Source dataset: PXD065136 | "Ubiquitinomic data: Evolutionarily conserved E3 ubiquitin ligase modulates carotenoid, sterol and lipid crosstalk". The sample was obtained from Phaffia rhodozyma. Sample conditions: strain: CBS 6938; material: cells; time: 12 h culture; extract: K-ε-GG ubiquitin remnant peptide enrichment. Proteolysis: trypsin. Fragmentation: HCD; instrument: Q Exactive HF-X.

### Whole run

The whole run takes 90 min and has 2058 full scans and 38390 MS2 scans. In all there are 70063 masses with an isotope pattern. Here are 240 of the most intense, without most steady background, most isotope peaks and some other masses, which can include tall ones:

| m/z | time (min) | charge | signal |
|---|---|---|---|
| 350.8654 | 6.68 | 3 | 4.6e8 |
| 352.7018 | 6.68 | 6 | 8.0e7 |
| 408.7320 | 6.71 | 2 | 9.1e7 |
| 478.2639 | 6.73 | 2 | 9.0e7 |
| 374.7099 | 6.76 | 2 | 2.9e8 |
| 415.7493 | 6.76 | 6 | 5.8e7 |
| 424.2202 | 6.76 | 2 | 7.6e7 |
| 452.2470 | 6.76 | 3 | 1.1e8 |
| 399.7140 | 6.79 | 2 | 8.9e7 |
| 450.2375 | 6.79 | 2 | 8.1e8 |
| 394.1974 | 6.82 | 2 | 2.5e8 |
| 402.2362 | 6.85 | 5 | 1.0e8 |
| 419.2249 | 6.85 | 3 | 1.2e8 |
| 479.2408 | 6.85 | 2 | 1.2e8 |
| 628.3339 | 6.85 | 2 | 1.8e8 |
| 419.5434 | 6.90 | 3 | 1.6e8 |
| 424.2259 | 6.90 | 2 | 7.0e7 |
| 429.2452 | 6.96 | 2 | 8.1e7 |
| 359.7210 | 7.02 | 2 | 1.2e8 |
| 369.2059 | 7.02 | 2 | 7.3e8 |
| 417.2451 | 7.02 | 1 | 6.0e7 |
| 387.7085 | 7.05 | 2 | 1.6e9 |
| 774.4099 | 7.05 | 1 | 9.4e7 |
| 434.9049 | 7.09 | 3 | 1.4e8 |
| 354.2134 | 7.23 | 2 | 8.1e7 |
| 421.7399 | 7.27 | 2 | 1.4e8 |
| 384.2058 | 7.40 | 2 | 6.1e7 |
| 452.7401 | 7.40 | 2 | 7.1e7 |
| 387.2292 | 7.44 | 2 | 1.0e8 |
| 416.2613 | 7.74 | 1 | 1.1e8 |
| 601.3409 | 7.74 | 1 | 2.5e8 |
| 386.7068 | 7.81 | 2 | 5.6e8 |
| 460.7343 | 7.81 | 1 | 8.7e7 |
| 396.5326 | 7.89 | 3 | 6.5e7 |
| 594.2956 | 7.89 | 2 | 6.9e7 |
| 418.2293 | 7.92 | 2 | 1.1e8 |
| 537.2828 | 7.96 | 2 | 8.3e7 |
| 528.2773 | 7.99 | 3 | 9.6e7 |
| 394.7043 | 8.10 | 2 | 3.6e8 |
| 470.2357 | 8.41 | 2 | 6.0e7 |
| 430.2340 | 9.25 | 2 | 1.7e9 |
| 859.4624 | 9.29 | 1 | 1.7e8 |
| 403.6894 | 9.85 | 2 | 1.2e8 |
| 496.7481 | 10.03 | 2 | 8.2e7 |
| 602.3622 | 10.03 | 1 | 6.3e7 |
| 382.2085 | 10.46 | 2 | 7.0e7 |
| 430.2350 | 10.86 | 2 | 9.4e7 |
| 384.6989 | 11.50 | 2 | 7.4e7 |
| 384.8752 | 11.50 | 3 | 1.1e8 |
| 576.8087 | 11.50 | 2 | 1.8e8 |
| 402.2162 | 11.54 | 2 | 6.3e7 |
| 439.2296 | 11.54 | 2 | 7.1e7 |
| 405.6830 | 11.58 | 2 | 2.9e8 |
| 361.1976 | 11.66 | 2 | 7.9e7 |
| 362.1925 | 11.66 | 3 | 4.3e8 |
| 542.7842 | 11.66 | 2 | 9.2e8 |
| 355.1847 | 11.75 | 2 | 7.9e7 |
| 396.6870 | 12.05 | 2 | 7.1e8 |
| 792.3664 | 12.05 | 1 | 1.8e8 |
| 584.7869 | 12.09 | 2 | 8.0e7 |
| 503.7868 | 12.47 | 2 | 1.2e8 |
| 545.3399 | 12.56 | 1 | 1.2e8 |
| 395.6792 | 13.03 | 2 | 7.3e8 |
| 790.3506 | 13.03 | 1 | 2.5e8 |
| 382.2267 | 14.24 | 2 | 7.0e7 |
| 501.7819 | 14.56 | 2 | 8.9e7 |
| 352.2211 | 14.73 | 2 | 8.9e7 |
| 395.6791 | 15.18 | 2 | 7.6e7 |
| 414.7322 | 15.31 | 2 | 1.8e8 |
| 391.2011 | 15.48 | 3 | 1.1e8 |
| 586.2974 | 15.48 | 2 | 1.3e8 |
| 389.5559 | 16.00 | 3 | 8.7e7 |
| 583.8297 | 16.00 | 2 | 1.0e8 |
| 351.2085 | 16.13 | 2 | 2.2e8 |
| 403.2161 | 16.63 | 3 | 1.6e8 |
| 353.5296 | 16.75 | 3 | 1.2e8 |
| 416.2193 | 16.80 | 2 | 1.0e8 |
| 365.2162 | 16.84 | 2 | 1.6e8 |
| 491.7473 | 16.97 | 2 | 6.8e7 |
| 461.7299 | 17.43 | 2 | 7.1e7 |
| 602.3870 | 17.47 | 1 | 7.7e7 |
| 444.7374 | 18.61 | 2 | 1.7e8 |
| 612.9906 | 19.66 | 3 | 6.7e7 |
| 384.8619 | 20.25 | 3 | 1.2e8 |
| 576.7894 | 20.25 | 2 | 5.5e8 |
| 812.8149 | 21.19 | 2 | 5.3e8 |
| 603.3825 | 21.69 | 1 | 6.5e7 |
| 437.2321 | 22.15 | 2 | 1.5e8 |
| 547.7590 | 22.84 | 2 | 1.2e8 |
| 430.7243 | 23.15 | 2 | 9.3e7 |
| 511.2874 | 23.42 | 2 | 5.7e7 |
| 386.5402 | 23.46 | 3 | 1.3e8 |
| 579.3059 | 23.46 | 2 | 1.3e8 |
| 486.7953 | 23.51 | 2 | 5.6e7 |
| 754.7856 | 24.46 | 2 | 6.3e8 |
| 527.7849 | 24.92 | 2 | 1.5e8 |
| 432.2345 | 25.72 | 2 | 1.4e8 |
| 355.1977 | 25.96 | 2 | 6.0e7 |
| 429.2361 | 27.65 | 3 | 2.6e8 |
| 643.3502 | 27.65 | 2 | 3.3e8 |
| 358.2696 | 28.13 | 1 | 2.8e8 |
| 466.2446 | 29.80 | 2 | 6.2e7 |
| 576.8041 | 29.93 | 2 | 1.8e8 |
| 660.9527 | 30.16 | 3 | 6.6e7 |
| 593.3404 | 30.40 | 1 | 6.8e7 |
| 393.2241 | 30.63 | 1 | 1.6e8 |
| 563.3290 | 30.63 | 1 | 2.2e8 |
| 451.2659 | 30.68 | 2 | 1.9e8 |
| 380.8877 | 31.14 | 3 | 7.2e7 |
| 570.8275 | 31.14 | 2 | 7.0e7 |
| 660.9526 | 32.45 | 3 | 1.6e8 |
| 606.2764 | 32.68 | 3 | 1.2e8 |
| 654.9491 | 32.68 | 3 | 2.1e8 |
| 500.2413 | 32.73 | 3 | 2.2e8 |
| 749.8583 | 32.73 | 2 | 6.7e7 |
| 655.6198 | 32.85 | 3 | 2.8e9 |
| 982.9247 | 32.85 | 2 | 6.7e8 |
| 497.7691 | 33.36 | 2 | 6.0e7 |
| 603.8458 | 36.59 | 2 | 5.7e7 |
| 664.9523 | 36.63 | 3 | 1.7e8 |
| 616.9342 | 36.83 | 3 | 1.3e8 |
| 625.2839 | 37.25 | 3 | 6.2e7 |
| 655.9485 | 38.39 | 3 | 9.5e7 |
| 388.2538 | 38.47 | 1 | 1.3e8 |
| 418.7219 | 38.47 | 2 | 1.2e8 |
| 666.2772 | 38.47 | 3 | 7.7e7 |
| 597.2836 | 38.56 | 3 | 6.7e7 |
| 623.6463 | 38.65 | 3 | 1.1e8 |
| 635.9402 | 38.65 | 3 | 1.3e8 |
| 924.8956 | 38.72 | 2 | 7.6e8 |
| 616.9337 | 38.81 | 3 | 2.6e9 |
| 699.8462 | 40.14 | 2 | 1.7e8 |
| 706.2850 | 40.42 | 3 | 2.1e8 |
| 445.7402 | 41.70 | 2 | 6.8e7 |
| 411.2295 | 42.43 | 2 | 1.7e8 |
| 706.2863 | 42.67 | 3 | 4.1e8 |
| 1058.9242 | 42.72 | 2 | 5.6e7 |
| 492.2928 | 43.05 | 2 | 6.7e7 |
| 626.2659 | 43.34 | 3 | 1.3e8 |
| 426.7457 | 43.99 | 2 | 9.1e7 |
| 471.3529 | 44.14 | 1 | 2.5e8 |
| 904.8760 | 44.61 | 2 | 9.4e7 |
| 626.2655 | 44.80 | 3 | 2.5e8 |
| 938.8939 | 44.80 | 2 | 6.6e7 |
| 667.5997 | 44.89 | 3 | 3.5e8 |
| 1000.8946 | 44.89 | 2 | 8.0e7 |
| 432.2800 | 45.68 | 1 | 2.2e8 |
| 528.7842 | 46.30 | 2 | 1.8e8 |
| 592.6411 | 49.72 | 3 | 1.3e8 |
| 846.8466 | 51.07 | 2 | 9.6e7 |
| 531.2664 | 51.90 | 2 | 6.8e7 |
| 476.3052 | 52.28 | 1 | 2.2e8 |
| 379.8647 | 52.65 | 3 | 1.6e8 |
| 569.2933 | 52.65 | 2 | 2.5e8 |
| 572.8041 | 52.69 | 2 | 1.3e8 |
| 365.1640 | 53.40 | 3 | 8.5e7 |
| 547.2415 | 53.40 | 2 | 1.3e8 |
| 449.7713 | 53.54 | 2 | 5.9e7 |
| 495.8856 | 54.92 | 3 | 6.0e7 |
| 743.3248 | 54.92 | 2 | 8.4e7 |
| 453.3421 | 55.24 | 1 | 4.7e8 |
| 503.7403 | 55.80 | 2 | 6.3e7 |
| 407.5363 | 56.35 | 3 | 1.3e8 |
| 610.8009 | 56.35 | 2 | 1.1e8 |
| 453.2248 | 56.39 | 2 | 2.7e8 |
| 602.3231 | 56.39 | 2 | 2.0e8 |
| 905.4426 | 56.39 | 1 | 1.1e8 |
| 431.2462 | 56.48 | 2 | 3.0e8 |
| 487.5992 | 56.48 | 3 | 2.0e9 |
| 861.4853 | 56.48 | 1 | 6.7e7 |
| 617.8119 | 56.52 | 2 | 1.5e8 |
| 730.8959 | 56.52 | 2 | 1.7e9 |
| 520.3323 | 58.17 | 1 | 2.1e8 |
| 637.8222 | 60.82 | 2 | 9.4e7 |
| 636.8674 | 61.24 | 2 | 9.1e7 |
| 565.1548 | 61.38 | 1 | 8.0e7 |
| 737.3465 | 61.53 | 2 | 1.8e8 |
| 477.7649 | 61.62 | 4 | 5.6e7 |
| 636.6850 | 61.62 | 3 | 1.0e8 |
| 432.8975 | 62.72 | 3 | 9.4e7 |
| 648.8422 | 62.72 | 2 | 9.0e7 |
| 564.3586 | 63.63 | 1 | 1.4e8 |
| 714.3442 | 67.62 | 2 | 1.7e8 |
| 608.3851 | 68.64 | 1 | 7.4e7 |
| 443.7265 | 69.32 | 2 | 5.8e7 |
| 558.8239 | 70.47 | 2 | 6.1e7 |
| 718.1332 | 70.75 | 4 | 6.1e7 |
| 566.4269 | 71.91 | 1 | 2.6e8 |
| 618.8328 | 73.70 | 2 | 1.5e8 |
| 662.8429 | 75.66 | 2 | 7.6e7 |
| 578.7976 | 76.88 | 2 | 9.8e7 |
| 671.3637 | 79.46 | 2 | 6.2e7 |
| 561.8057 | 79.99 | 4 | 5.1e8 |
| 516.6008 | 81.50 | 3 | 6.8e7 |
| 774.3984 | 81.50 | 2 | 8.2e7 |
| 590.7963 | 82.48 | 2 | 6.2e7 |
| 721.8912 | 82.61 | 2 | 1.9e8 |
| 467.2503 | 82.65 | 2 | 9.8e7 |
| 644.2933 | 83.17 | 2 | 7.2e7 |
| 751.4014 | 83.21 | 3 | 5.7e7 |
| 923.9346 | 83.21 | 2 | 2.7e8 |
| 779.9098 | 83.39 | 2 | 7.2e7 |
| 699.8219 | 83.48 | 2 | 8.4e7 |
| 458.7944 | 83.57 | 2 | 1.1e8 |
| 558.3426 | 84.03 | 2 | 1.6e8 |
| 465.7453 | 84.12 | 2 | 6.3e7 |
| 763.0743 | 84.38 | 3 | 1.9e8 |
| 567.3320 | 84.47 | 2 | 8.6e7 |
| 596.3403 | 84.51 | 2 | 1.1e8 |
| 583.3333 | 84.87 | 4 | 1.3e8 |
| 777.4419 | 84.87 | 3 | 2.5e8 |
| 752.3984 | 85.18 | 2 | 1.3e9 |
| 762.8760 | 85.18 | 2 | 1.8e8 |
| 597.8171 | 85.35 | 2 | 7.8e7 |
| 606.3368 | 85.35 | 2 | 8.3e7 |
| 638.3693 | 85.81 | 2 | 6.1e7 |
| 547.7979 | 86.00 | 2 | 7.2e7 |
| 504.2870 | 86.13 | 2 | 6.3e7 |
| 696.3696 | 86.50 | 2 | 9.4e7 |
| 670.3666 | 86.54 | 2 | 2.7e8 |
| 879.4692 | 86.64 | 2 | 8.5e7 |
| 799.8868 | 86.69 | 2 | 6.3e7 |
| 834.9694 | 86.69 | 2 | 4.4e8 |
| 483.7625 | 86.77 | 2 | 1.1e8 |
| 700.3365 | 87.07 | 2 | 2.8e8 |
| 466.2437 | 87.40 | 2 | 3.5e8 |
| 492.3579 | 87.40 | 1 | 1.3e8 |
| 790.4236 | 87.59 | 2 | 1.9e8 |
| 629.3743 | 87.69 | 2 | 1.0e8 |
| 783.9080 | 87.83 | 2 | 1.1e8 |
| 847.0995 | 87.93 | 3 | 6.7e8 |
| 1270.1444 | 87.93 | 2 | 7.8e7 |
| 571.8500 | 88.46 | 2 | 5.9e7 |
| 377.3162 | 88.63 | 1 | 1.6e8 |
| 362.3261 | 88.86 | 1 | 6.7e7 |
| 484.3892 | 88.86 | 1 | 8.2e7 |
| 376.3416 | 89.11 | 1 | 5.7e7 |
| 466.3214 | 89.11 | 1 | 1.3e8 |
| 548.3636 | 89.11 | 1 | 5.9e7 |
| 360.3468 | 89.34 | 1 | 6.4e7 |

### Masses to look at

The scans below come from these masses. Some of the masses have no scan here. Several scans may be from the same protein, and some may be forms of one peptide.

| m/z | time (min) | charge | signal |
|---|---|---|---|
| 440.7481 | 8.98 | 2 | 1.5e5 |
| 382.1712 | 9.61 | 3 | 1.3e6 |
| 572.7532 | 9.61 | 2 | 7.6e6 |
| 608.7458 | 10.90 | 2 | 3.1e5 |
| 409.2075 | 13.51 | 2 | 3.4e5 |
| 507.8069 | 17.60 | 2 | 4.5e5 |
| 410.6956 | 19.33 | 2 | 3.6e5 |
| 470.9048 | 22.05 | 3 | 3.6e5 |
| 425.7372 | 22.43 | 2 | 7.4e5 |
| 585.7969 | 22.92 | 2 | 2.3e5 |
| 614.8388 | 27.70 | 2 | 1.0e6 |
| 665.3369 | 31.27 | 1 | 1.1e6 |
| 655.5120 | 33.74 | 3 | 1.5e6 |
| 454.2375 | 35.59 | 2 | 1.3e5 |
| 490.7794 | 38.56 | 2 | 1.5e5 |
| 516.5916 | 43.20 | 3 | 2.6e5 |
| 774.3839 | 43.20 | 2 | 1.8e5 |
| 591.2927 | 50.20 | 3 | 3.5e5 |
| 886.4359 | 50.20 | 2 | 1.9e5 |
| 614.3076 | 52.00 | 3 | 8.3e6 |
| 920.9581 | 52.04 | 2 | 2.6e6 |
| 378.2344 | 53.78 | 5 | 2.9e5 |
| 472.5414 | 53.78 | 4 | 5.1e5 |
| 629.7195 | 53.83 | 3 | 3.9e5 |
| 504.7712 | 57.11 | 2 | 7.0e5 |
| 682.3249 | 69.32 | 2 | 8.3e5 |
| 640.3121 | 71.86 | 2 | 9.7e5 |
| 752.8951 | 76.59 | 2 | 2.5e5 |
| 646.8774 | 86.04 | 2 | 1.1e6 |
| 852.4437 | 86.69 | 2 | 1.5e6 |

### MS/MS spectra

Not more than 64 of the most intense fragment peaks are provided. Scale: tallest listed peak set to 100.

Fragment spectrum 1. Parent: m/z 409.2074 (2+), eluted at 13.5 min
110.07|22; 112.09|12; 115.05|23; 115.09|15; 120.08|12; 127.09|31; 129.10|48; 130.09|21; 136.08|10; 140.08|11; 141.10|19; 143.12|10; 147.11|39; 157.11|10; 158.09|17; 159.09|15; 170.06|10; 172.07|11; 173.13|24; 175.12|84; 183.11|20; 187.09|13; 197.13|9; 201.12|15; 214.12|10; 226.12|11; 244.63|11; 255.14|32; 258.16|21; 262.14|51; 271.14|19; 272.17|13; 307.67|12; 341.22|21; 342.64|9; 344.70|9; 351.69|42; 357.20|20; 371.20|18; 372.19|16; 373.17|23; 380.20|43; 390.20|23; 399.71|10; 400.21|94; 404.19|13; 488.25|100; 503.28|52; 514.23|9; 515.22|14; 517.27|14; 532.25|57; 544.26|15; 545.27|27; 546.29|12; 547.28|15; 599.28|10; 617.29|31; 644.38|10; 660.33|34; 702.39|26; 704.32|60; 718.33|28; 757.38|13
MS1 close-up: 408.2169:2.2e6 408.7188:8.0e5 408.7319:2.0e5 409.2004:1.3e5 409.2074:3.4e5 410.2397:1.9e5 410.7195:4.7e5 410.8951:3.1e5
Possible peptides:
  LSEPTDR (leaning)
Source protein: Chaperone regulator (A0A0F7SQ44, Phaffia rhodozyma), if the peptide is right
Marked peaks:
112.09 imm R-NH3
157.11 y1-H2O
158.09 y1-NH3
173.13 a2
175.12 y1
183.11 b2-H2O
201.12 b2
244.63 y4^2+
400.21 prec-H2O^2+
488.25 y4
599.28 y5-H2O
617.29 y5
704.32 y6

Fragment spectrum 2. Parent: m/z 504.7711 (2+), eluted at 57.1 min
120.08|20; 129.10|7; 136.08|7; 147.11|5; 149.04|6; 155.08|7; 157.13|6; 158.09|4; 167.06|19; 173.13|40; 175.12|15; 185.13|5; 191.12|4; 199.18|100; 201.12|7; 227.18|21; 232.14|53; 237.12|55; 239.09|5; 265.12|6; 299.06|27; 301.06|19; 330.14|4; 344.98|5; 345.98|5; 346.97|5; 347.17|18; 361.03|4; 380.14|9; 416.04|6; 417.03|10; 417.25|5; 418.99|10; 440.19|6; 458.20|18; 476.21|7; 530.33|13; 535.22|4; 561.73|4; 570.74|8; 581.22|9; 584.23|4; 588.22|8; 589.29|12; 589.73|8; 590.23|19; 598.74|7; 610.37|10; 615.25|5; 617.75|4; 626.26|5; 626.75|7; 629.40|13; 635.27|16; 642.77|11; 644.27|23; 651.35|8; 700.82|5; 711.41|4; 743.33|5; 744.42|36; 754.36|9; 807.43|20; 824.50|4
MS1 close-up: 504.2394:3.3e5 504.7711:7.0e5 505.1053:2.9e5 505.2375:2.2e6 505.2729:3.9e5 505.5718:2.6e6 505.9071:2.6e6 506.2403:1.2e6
Possible peptides:
  TYDVLIER (confident)
Source protein: Pentatricopeptide repeat-containing protein-mitochondrial domain-containing protein (A0A0F7SIK7, Phaffia rhodozyma)
Marked peaks:
136.08 imm Y
158.09 y1-NH3
175.12 y1
237.12 a2
265.12 b2
380.14 b3
417.25 y3
530.33 y4
629.40 y5
744.42 y6

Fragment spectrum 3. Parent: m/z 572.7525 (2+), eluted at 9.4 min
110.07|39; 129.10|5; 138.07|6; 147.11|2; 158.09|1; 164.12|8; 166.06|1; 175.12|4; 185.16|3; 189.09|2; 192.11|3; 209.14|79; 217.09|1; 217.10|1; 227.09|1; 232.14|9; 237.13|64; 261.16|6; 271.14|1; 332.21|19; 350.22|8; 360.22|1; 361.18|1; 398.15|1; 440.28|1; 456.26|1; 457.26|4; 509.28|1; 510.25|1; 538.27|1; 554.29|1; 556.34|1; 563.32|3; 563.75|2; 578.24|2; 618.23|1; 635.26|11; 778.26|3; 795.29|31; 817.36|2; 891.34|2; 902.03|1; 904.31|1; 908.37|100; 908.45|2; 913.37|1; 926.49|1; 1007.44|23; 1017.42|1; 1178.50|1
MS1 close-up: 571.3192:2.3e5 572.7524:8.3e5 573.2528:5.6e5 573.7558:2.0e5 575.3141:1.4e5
Possible peptides:
  HVIC[+57.0215]GGC[+57.0215]EGR (confident)
Source protein: Chaperone regulator (A0A0F7SQ44, Phaffia rhodozyma)
Marked peaks:
110.07 imm H
158.09 y1-NH3
175.12 y1
209.14 a2
232.14 y2
237.13 b2
332.21 b3-H2O
350.22 b3
361.18 y3
398.15 y7^2+
510.25 b4
563.75 prec-H2O^2+
578.24 y5
618.23 y6-NH3
635.26 y6
778.26 y7-NH3
795.29 y7
891.34 y8-NH3
908.37 y8
913.37 b8
1007.44 y9

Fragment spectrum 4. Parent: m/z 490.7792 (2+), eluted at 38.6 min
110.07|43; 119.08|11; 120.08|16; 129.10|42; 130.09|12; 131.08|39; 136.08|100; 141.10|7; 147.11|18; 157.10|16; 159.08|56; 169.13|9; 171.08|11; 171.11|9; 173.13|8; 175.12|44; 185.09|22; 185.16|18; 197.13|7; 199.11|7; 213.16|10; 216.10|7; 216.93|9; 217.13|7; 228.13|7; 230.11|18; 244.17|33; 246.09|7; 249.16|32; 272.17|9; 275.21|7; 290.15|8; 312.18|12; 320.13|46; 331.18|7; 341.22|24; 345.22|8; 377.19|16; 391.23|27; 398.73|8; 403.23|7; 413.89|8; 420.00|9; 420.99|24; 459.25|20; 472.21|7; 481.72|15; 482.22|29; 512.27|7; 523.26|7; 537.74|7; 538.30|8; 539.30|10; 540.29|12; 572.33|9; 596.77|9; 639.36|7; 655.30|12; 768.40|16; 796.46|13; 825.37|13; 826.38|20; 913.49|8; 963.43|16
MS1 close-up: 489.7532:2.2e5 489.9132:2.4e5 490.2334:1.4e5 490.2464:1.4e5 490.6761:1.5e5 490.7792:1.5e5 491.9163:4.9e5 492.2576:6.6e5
Possible peptides:
  VLEVHIDR (confident)
Source protein: Chaperone regulator (A0A0F7SQ44, Phaffia rhodozyma)
Marked peaks:
110.07 imm H
175.12 y1
185.16 a2
213.16 b2
290.15 y2
403.23 y3
523.26 y4-NH3
540.29 y4
639.36 y5
768.40 y6

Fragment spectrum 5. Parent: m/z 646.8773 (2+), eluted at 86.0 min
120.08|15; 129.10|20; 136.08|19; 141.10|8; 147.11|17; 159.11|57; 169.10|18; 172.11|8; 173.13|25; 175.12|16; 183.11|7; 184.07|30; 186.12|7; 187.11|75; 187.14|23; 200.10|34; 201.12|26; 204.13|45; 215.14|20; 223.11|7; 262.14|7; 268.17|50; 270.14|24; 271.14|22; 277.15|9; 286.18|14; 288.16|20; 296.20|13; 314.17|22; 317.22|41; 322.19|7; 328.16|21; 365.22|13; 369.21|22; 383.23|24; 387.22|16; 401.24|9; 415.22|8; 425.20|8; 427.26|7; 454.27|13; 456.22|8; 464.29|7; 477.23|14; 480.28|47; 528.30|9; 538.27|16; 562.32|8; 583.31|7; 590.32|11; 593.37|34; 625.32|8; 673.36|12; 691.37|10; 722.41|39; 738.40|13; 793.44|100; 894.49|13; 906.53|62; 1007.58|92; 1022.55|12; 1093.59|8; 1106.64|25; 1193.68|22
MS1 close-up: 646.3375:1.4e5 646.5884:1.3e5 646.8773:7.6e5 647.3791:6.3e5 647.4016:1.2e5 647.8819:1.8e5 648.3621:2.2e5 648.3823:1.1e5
Possible peptides:
  VSVTLAELYLGK (confident)
Source protein: Chaperone regulator (A0A0F7SQ44, Phaffia rhodozyma)
Marked peaks:
129.10 y1-H2O
136.08 imm Y
147.11 y1
159.11 a2
169.10 b2-H2O
173.13 VT-CO internal
183.11 VT-H2O internal
186.12 y2-H2O
187.11 b2
187.14 TL-CO internal
201.12 VT internal
204.13 y2
215.14 TL internal
268.17 b3-H2O
270.14 SVT-H2O internal
277.15 LY internal
286.18 b3
288.16 SVT internal
314.17 LAE internal
317.22 y3
369.21 b4-H2O
387.22 b4
401.24 SVTL internal
415.22 TLAE internal
427.26 LAEL internal
477.23 AELY internal
480.28 y4
593.37 y5
722.41 y6
793.44 y7
906.53 y8
1007.58 y9
1106.64 y10
1193.68 y11

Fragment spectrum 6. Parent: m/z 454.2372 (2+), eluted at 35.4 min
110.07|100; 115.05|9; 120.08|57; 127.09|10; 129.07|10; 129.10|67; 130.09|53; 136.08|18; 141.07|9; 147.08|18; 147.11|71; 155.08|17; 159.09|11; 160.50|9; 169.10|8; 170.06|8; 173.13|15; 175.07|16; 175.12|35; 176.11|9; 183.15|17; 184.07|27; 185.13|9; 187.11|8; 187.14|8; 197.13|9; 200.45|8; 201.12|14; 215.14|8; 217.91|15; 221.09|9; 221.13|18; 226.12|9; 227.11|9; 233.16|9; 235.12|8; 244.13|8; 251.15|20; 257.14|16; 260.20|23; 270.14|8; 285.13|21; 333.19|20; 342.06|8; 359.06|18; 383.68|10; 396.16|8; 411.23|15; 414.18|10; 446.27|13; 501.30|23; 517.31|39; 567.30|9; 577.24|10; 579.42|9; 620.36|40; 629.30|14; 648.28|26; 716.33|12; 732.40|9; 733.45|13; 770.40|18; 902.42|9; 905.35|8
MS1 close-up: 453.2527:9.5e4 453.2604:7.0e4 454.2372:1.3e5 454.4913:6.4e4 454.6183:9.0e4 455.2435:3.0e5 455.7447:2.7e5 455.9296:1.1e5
Possible peptides:
  HFEYALK (confident)
Source protein: Aaa-domain-containing protein (A0A0F7SM93, Phaffia rhodozyma)
Marked peaks:
110.07 imm H
120.08 imm F
129.10 y1-H2O
130.09 y1-NH3
136.08 imm Y
147.11 y1
257.14 a2
260.20 y2
285.13 b2
396.16 b3-H2O
414.18 b3
577.24 b4
648.28 b5
770.40 y6

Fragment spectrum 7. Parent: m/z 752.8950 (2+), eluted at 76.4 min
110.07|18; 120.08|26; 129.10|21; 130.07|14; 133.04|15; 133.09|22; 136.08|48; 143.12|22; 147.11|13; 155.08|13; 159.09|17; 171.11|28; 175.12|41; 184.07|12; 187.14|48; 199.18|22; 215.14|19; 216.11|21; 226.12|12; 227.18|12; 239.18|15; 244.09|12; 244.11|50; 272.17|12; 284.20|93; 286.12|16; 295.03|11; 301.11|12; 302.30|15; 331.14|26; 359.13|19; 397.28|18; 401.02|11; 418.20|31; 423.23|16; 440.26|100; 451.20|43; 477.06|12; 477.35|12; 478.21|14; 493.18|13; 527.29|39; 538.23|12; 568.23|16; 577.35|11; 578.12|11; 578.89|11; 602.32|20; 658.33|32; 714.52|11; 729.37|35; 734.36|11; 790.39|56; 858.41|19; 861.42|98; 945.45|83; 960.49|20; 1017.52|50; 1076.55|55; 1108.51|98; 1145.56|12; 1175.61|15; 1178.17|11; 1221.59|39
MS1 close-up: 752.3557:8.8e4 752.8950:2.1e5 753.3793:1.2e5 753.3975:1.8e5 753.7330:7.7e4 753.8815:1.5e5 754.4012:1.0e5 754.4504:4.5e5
Possible peptides:
  GIIIYSEAMSPPAR (confident)
Source protein: DNA-directed RNA polymerases I, II, and III subunit RPABC1 (A0A0F7SVQ6, Phaffia rhodozyma)
Marked peaks:
136.08 imm Y
143.12 a2
171.11 b2
175.12 y1
199.18 II-CO internal
227.18 II internal
284.20 b3
397.28 b4
423.23 y4-NH3
440.26 y4
527.29 y5
658.33 y6
729.37 y7
858.41 y8
945.45 y9
960.49 b9-H2O
1108.51 y10
1221.59 y11
Further peaks fit a co-eluting peptide: GWDQGVAGMAIGGER, 2+, precursor 752.35. Ions: b2 244.11, b3 359.13, y4 418.20, y6 602.32, y8 790.39, y9 861.42, y11 1017.52

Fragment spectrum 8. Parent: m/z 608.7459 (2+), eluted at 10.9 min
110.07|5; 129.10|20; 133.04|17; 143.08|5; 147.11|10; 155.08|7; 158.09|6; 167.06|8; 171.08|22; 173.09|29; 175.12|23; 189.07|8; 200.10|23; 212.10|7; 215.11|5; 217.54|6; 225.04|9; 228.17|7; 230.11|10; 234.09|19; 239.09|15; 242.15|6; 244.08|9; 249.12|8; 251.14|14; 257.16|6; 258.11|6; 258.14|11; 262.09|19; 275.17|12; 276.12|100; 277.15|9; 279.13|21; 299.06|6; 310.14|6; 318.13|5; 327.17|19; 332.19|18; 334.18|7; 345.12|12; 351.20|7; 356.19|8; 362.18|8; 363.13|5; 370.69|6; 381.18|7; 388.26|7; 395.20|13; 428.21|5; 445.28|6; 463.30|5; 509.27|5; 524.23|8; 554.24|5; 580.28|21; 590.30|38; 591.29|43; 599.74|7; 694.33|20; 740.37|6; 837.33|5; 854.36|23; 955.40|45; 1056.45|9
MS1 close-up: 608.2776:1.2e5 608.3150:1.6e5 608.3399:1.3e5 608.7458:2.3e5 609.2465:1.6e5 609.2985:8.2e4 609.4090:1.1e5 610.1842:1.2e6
Possible peptides:
  C[+57.0215]TTC[+57.0215]NGQGYR (confident)
Source protein: Chaperone regulator (A0A0F7SQ44, Phaffia rhodozyma)
Marked peaks:
133.04 a1
158.09 y1-NH3
175.12 y1
234.09 a2
244.08 b2-H2O
262.09 b2
345.12 b3-H2O
363.13 b3
395.20 y3
580.28 y5
599.74 prec-H2O^2+
694.33 y6
837.33 y7-NH3
854.36 y7
955.40 y8
1056.45 y9

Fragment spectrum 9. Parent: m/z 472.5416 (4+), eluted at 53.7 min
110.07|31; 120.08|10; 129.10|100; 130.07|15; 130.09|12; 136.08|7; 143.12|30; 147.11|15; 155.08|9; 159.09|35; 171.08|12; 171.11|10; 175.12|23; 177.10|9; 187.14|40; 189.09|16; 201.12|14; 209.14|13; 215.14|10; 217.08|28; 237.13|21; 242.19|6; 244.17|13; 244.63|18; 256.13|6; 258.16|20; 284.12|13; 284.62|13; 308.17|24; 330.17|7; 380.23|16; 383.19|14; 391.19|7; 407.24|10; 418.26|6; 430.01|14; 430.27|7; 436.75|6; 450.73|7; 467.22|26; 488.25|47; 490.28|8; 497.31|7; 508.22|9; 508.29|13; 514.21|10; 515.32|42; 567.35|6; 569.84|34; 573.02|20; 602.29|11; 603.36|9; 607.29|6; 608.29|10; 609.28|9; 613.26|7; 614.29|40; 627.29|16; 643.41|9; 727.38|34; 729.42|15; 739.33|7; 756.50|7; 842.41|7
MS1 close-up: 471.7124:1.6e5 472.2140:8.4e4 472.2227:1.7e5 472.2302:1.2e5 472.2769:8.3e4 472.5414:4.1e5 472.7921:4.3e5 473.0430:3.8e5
Possible peptides:
  AVHVTIKPGEVIKPGTLK (confident)
Source protein: Chaperone regulator (A0A0F7SQ44, Phaffia rhodozyma)
Marked peaks:
110.07 imm H
129.10 y1-H2O
130.09 y1-NH3
143.12 a2
147.11 y1
171.11 b2
201.12 y4-NH3^2+
242.19 y2-H2O
256.13 PGT internal
258.16 y5^2+
284.12 PGE internal
308.17 b3
380.23 y11^3+
383.19 PGEV internal
407.24 b4
418.26 y4
430.01 y16^4+
430.27 y16^4+ 13C
490.28 b5-H2O
497.31 y5-H2O
508.29 b5
515.32 y5
569.84 y11^2+
573.02 y16^3+
603.36 b6-H2O
643.41 y6
756.50 y7
Further peaks fit a co-eluting peptide: TDLFYER, 2+, precursor 472.23. Ions: y1 175.12, b2 217.08, b3 330.17, y3 467.22, y4 614.29, y5 727.38, y6 842.41

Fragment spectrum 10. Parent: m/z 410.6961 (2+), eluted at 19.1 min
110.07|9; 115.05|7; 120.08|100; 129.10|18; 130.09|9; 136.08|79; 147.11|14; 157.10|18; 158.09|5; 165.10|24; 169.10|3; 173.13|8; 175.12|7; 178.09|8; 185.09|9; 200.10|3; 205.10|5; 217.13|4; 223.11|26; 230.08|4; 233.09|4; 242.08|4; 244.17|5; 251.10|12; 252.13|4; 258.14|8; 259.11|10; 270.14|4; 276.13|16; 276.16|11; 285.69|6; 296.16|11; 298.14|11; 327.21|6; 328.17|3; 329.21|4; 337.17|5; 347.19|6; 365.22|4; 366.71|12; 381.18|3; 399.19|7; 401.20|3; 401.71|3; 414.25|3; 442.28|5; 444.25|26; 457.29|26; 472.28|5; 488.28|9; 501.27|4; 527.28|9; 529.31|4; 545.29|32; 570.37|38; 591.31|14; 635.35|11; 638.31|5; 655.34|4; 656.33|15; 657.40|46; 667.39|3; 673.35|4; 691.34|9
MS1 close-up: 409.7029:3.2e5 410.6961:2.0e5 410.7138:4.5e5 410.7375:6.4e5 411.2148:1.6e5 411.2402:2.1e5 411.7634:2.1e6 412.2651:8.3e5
Possible peptides:
  GGDPEAFK (fairly confident)
Source protein: Chaperone regulator (A0A0F7SQ44, Phaffia rhodozyma)
Marked peaks:
115.05 b2
120.08 imm F
129.10 y1-H2O
130.09 y1-NH3
147.11 y1
230.08 b3
296.16 y5^2+
298.14 PEA internal
365.22 y3
591.31 y5

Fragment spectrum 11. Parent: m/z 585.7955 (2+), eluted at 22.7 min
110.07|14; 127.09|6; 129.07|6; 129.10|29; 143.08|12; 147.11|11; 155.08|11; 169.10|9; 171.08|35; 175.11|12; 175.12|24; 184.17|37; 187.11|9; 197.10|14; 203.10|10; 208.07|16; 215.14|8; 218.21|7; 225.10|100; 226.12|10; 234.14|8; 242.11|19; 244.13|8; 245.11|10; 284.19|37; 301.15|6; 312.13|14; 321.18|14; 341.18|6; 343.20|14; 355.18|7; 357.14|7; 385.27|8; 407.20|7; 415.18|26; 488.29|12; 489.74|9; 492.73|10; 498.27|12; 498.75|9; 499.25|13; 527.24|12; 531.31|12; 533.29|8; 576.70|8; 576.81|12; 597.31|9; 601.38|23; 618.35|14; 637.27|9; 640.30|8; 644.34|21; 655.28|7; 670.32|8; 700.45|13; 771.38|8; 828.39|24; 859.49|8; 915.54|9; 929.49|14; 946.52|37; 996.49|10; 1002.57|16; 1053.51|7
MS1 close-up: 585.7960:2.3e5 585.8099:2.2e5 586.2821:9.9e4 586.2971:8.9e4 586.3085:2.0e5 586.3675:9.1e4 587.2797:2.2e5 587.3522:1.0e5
Possible peptides: no confident match
A peptide near this m/z would explain some peaks: SHSLQSPISSK, 2+, precursor 585.81. Ions: y1 147.11, b2 225.10, y2 234.14, b3 312.13, y3 321.18, y5 531.31, y6 618.35, b6 640.30, y8 859.49, y9 946.52

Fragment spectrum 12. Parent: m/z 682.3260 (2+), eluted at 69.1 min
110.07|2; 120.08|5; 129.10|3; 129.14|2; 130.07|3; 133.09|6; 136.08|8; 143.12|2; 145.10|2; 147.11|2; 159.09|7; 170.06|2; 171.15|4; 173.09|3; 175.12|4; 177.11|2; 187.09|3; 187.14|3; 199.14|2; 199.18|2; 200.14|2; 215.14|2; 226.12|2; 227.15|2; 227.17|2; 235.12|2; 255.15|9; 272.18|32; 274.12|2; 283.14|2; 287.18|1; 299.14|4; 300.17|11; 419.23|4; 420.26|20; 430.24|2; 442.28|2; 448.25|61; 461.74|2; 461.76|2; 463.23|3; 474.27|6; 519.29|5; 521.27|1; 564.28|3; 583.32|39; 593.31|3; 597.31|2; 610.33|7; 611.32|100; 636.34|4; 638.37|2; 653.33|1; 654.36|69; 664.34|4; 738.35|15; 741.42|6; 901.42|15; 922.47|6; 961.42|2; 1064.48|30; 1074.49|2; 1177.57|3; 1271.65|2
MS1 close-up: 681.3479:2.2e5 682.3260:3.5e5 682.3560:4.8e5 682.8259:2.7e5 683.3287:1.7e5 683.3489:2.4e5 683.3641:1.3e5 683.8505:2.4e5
Possible peptides:
  WIYYGGSYAGAR (fairly confident)
Source protein: GPI inositol-deacylase (A0A0F7SEK9, Phaffia rhodozyma)
Marked peaks:
136.08 imm Y
159.09 imm W
175.12 y1
272.18 a2
300.17 b2
463.23 b3
738.35 y8
901.42 y9
1064.48 y10
1177.57 y11

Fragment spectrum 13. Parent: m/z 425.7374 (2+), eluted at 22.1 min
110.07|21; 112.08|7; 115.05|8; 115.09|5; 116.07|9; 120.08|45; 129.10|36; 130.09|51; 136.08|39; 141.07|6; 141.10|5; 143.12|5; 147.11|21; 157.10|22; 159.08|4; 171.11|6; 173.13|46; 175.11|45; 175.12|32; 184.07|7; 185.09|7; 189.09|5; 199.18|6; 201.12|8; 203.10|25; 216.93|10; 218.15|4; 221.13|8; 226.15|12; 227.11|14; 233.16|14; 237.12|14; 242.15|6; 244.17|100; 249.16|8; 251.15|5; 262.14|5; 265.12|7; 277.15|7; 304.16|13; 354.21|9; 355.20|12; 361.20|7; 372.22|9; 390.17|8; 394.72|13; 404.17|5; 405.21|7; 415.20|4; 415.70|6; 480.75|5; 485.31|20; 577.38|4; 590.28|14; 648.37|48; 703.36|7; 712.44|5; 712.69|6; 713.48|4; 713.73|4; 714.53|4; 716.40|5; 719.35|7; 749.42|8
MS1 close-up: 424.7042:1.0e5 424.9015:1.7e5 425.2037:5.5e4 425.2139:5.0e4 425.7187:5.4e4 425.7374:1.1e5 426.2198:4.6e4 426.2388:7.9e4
Possible peptides:
  TTYLQPK (confident)
Source protein: Pentatricopeptide repeat-containing protein-mitochondrial domain-containing protein (A0A0F7SIK7, Phaffia rhodozyma)
Marked peaks:
129.10 y1-H2O
130.09 y1-NH3
136.08 imm Y
147.11 y1
175.11 a2
185.09 b2-H2O
203.10 b2
226.15 y2-H2O
237.12 TY-CO internal
242.15 LQ internal
244.17 y2
249.16 YL-CO internal
265.12 TY internal
277.15 YL internal
354.21 y3-H2O
355.20 y3-NH3
372.22 y3
405.21 YLQ internal
485.31 y4
590.28 b5-NH3
648.37 y5
749.42 y6

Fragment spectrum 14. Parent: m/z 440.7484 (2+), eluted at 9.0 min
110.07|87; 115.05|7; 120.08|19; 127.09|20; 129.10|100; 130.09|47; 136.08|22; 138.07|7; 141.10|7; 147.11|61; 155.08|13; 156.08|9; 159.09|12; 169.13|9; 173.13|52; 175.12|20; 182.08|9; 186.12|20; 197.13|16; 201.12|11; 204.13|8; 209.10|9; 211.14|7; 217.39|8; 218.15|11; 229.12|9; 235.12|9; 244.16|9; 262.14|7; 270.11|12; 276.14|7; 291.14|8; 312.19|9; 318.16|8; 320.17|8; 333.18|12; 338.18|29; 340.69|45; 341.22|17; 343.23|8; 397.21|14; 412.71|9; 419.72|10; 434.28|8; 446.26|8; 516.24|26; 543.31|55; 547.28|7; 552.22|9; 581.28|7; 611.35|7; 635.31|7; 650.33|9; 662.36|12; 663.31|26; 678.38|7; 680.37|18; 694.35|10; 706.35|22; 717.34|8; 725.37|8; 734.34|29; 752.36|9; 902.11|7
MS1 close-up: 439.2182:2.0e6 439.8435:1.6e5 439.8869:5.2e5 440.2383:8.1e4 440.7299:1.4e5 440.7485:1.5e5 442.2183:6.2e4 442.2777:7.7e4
Possible peptides:
  TVHPIADK (confident)
Source protein: GPI inositol-deacylase (A0A0F7SEK9, Phaffia rhodozyma)
Marked peaks:
110.07 imm H
129.10 y1-H2O
130.09 y1-NH3
147.11 y1
173.13 a2
201.12 b2
211.14 PI internal
235.12 HP internal
262.14 y2
320.17 b3-H2O
333.18 y3
338.18 b3
340.69 y6^2+
397.21 PIAD internal
446.26 y4
543.31 y5
662.36 y6-H2O
680.37 y6

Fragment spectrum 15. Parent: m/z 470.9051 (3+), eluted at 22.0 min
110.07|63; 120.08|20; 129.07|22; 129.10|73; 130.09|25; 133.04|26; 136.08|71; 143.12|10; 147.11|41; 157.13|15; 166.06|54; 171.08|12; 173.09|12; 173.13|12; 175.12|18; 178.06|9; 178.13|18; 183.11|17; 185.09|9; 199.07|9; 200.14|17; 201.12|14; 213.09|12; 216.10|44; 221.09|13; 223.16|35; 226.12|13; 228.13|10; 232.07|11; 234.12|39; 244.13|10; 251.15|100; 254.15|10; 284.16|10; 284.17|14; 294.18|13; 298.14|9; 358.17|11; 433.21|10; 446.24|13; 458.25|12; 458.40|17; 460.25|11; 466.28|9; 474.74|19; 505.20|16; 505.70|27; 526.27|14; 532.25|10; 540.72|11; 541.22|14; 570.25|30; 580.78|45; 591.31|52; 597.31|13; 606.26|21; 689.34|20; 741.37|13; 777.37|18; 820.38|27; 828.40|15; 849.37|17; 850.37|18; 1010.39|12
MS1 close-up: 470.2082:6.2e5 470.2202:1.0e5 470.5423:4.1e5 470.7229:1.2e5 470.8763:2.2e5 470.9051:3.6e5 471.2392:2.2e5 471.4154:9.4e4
Possible peptides:
  LHPDKGGDPEAFK (confident)
Source protein: Chaperone regulator (A0A0F7SQ44, Phaffia rhodozyma)
Marked peaks:
110.07 imm H
120.08 imm F
129.10 y1-H2O
130.09 y1-NH3
147.11 y1
183.11 y3^2+
223.16 a2
251.15 b2
294.18 y2
298.14 PEA internal
358.17 DKGG internal
433.21 y12^3+
474.74 y9^2+
532.25 y10^2+
570.25 PDKGGD internal
580.78 y11^2+

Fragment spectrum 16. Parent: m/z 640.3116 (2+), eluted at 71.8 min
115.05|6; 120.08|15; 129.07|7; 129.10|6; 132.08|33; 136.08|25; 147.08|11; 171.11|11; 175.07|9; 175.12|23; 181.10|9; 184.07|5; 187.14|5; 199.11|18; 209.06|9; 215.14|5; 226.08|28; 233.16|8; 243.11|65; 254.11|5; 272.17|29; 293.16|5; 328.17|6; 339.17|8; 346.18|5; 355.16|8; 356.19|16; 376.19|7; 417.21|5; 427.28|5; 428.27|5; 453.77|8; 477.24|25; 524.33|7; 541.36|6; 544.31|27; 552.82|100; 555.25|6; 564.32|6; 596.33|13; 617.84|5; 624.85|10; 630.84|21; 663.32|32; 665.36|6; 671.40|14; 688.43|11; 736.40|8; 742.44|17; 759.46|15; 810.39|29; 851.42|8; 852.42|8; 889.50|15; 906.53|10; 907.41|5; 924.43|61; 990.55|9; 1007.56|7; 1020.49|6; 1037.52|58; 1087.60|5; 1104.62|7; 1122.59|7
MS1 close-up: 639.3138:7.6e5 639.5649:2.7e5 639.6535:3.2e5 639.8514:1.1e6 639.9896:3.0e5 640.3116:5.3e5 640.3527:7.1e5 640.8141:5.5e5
Possible peptides:
  NQLNFWTNSR (confident)
Source protein: DNA-directed RNA polymerases I, II, and III subunit RPABC1 (A0A0F7SVQ6, Phaffia rhodozyma)
Marked peaks:
120.08 imm F
175.12 y1
226.08 b2-NH3
243.11 b2
339.17 b3-NH3
356.19 b3
376.19 y3
477.24 y4
663.32 y5
810.39 y6
907.41 y7-NH3
924.43 y7
1020.49 y8-NH3
1037.52 y8

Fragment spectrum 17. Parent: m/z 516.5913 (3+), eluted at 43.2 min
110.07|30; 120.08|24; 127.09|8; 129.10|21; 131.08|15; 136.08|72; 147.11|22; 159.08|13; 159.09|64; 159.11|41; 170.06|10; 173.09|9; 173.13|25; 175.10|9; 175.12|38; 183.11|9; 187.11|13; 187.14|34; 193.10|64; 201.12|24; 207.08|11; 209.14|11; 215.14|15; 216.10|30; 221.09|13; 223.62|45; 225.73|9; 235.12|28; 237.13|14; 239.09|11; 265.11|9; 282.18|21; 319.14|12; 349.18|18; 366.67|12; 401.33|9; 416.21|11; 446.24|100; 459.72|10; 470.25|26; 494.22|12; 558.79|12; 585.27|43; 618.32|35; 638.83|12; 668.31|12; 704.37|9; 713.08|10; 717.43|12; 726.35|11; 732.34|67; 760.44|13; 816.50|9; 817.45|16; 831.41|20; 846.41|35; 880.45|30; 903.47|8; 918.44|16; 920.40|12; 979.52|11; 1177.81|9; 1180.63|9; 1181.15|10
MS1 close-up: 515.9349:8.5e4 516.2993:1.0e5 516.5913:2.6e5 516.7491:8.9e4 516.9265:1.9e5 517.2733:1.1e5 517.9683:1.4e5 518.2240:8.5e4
Possible peptides:
  GYNPHVYVTAPSSR (confident)
Source protein: Aaa-domain-containing protein (A0A0F7SM93, Phaffia rhodozyma)
Marked peaks:
110.07 imm H
136.08 imm Y
175.10 y3^2+
175.12 y1
193.10 a2
221.09 b2
223.62 y4^2+
349.18 y3
446.24 y4
558.79 y10^2+
618.32 y6
668.31 b6
880.45 y8
979.52 y9

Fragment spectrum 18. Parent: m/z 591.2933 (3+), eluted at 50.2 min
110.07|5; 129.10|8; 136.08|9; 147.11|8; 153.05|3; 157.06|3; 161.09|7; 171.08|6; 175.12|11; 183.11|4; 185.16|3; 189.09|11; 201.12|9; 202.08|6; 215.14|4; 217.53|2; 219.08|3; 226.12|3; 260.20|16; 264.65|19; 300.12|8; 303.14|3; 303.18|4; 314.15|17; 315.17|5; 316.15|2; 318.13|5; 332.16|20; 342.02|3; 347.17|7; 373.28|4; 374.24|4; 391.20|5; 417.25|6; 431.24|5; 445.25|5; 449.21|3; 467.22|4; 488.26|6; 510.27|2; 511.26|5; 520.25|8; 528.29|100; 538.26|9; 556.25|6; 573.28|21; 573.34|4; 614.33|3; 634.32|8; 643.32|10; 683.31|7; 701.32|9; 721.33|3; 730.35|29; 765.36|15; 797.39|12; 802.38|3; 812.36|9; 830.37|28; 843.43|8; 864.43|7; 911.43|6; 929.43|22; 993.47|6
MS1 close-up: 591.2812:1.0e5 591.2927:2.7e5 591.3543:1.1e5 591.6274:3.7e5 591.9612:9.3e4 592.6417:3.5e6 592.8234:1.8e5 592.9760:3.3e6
Possible peptides:
  EVTHAYEVLSDPQQR (confident)
Source protein: Chaperone regulator (A0A0F7SQ44, Phaffia rhodozyma)
Marked peaks:
110.07 imm H
136.08 imm Y
175.12 y1
201.12 a2
226.12 PQ internal
264.65 y4^2+
300.12 SDP internal
303.18 y2
316.15 LSD internal
431.24 y3
449.21 b4-H2O
467.22 b4
510.27 a5
511.26 y4-NH3
520.25 b5-H2O
528.29 y4
538.26 b5
643.32 y5
683.31 b6-H2O
701.32 b6
730.35 y6
812.36 b7-H2O
830.37 b7
843.43 y7
911.43 b8-H2O
929.43 b8

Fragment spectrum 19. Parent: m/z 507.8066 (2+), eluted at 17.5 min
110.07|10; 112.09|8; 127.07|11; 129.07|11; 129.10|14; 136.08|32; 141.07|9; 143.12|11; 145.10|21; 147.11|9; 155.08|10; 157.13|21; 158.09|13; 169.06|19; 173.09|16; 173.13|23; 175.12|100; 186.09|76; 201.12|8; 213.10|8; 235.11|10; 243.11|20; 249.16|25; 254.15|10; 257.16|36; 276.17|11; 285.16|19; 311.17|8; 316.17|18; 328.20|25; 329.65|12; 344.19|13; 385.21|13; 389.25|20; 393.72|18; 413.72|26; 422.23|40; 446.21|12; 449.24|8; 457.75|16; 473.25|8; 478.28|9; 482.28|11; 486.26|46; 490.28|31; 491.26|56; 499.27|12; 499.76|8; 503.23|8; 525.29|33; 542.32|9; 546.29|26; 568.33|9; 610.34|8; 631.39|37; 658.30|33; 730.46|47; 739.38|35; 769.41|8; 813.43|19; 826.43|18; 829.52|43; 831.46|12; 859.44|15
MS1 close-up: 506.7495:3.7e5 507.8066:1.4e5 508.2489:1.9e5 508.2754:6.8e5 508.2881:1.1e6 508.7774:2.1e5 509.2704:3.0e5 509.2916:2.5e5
Possible peptides:
  GQVVK[+114.0429]ITR (confident)
Source protein: DNA-directed RNA polymerases I, II, and III subunit RPABC1 (A0A0F7SVQ6, Phaffia rhodozyma)
Marked peaks:
112.09 imm R-NH3
158.09 a2
169.06 b2-NH3
175.12 y1
186.09 b2
257.16 a3
276.17 y2
285.16 b3
389.25 y3
631.39 y4
730.46 y5
829.52 y6

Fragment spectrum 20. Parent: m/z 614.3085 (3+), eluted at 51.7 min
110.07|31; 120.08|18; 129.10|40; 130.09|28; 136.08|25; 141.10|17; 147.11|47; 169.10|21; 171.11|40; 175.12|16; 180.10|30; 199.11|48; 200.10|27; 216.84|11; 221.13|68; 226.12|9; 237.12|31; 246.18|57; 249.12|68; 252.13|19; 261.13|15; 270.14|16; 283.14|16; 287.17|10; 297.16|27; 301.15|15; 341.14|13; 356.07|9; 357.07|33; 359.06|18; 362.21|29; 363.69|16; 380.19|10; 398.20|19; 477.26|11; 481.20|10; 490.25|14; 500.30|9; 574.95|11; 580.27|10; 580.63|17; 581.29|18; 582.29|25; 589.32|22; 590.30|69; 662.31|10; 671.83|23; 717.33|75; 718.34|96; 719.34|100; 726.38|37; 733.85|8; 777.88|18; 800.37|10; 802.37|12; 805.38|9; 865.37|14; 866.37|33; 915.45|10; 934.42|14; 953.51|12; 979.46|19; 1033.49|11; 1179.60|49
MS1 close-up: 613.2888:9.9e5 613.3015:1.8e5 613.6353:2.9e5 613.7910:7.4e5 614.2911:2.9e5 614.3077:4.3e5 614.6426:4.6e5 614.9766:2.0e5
Possible peptides:
  TPAQTYPENIHVDEVK (confident)
Source protein: Chaperone regulator (A0A0F7SQ44, Phaffia rhodozyma)
Marked peaks:
110.07 imm H
129.10 y1-H2O
130.09 y1-NH3
136.08 imm Y
147.11 y1
171.11 a2
199.11 b2
246.18 y2
252.13 b3-H2O
270.14 b3
283.14 AQT-H2O internal
297.16 PAQ internal
301.15 AQT internal
341.14 PEN internal
363.69 y6^2+
380.19 b4-H2O
398.20 b4
477.26 y8^2+
481.20 HVDE internal
490.25 y4
580.63 y15^3+
581.29 y10-H2O^2+
589.32 y5
590.30 y10^2+
662.31 b6
671.83 y11^2+
726.38 y6
733.85 b13^2+
777.88 y13-NH3^2+
953.51 y8
1179.60 y10

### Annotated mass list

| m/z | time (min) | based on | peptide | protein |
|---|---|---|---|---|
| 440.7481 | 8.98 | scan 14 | TVHPIADK | GPI inositol-deacylase (A0A0F7SEK9) |
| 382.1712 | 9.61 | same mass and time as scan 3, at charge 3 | HVIC[+57.0215]GGC[+57.0215]EGR | Chaperone regulator (A0A0F7SQ44) |
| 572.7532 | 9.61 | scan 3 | HVIC[+57.0215]GGC[+57.0215]EGR | Chaperone regulator (A0A0F7SQ44) |
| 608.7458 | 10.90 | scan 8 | C[+57.0215]TTC[+57.0215]NGQGYR | Chaperone regulator (A0A0F7SQ44) |
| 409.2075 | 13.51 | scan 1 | LSEPTDR (uncertain) | Chaperone regulator (A0A0F7SQ44), if the peptide is right |
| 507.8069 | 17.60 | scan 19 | GQVVK[+114.0429]ITR | DNA-directed RNA polymerases I, II, and III subunit RPABC1 (A0A0F7SVQ6) |
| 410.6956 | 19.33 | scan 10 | GGDPEAFK | Chaperone regulator (A0A0F7SQ44) |
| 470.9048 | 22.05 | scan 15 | LHPDKGGDPEAFK | Chaperone regulator (A0A0F7SQ44) |
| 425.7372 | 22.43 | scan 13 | TTYLQPK | Pentatricopeptide repeat-containing protein-mitochondrial domain-containing protein (A0A0F7SIK7) |
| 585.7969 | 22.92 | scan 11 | unknown | - |
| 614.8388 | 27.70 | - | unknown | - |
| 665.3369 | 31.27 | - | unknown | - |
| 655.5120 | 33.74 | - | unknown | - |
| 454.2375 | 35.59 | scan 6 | HFEYALK | Aaa-domain-containing protein (A0A0F7SM93) |
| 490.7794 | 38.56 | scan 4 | VLEVHIDR | Chaperone regulator (A0A0F7SQ44) |
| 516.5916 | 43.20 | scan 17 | GYNPHVYVTAPSSR | Aaa-domain-containing protein (A0A0F7SM93) |
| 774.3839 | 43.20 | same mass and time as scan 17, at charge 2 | GYNPHVYVTAPSSR | Aaa-domain-containing protein (A0A0F7SM93) |
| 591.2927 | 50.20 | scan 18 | EVTHAYEVLSDPQQR | Chaperone regulator (A0A0F7SQ44) |
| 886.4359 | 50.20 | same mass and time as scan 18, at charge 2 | EVTHAYEVLSDPQQR | Chaperone regulator (A0A0F7SQ44) |
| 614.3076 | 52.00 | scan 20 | TPAQTYPENIHVDEVK | Chaperone regulator (A0A0F7SQ44) |
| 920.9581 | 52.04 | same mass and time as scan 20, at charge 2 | TPAQTYPENIHVDEVK | Chaperone regulator (A0A0F7SQ44) |
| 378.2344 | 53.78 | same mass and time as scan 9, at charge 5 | AVHVTIKPGEVIKPGTLK | Chaperone regulator (A0A0F7SQ44) |
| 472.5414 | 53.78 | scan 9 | AVHVTIKPGEVIKPGTLK | Chaperone regulator (A0A0F7SQ44) |
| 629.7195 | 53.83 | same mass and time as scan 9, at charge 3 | AVHVTIKPGEVIKPGTLK | Chaperone regulator (A0A0F7SQ44) |
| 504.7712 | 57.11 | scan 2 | TYDVLIER | Pentatricopeptide repeat-containing protein-mitochondrial domain-containing protein (A0A0F7SIK7) |
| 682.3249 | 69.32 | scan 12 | WIYYGGSYAGAR | GPI inositol-deacylase (A0A0F7SEK9) |
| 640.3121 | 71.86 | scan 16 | NQLNFWTNSR | DNA-directed RNA polymerases I, II, and III subunit RPABC1 (A0A0F7SVQ6) |
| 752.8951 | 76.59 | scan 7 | GIIIYSEAMSPPAR | DNA-directed RNA polymerases I, II, and III subunit RPABC1 (A0A0F7SVQ6) |
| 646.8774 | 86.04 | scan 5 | VSVTLAELYLGK | Chaperone regulator (A0A0F7SQ44) |
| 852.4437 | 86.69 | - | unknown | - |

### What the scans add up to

- Scans 2 and 13: 2 peptides of Pentatricopeptide repeat-containing protein-mitochondrial domain-containing protein (A0A0F7SIK7, Phaffia rhodozyma). These scans cover residues 418-424 and 754-761 of its 827 residues.
- Scans 3, 4, 5, 8, 9, 10, 15, 18 and 20: 9 peptides of Chaperone regulator (A0A0F7SQ44, Phaffia rhodozyma). These scans cover residues 33-60, 123-134, 143-152, 162-171, 218-225, 295-312 and 358-373 of its 415 residues. Scan 1 may belong here too.
- Scans 6 and 17: 2 peptides of Aaa-domain-containing protein (A0A0F7SM93, Phaffia rhodozyma). These scans cover residues 84-97 and 1249-1255 of its 1306 residues.
- Scans 7, 16 and 19: 3 peptides of DNA-directed RNA polymerases I, II, and III subunit RPABC1 (A0A0F7SVQ6, Phaffia rhodozyma). These scans cover residues 53-62, 99-112 and 185-192 of its 207 residues.
- Scans 12 and 14: 2 peptides of GPI inositol-deacylase (A0A0F7SEK9, Phaffia rhodozyma). These scans cover residues 14-21 and 1098-1109 of its 1451 residues.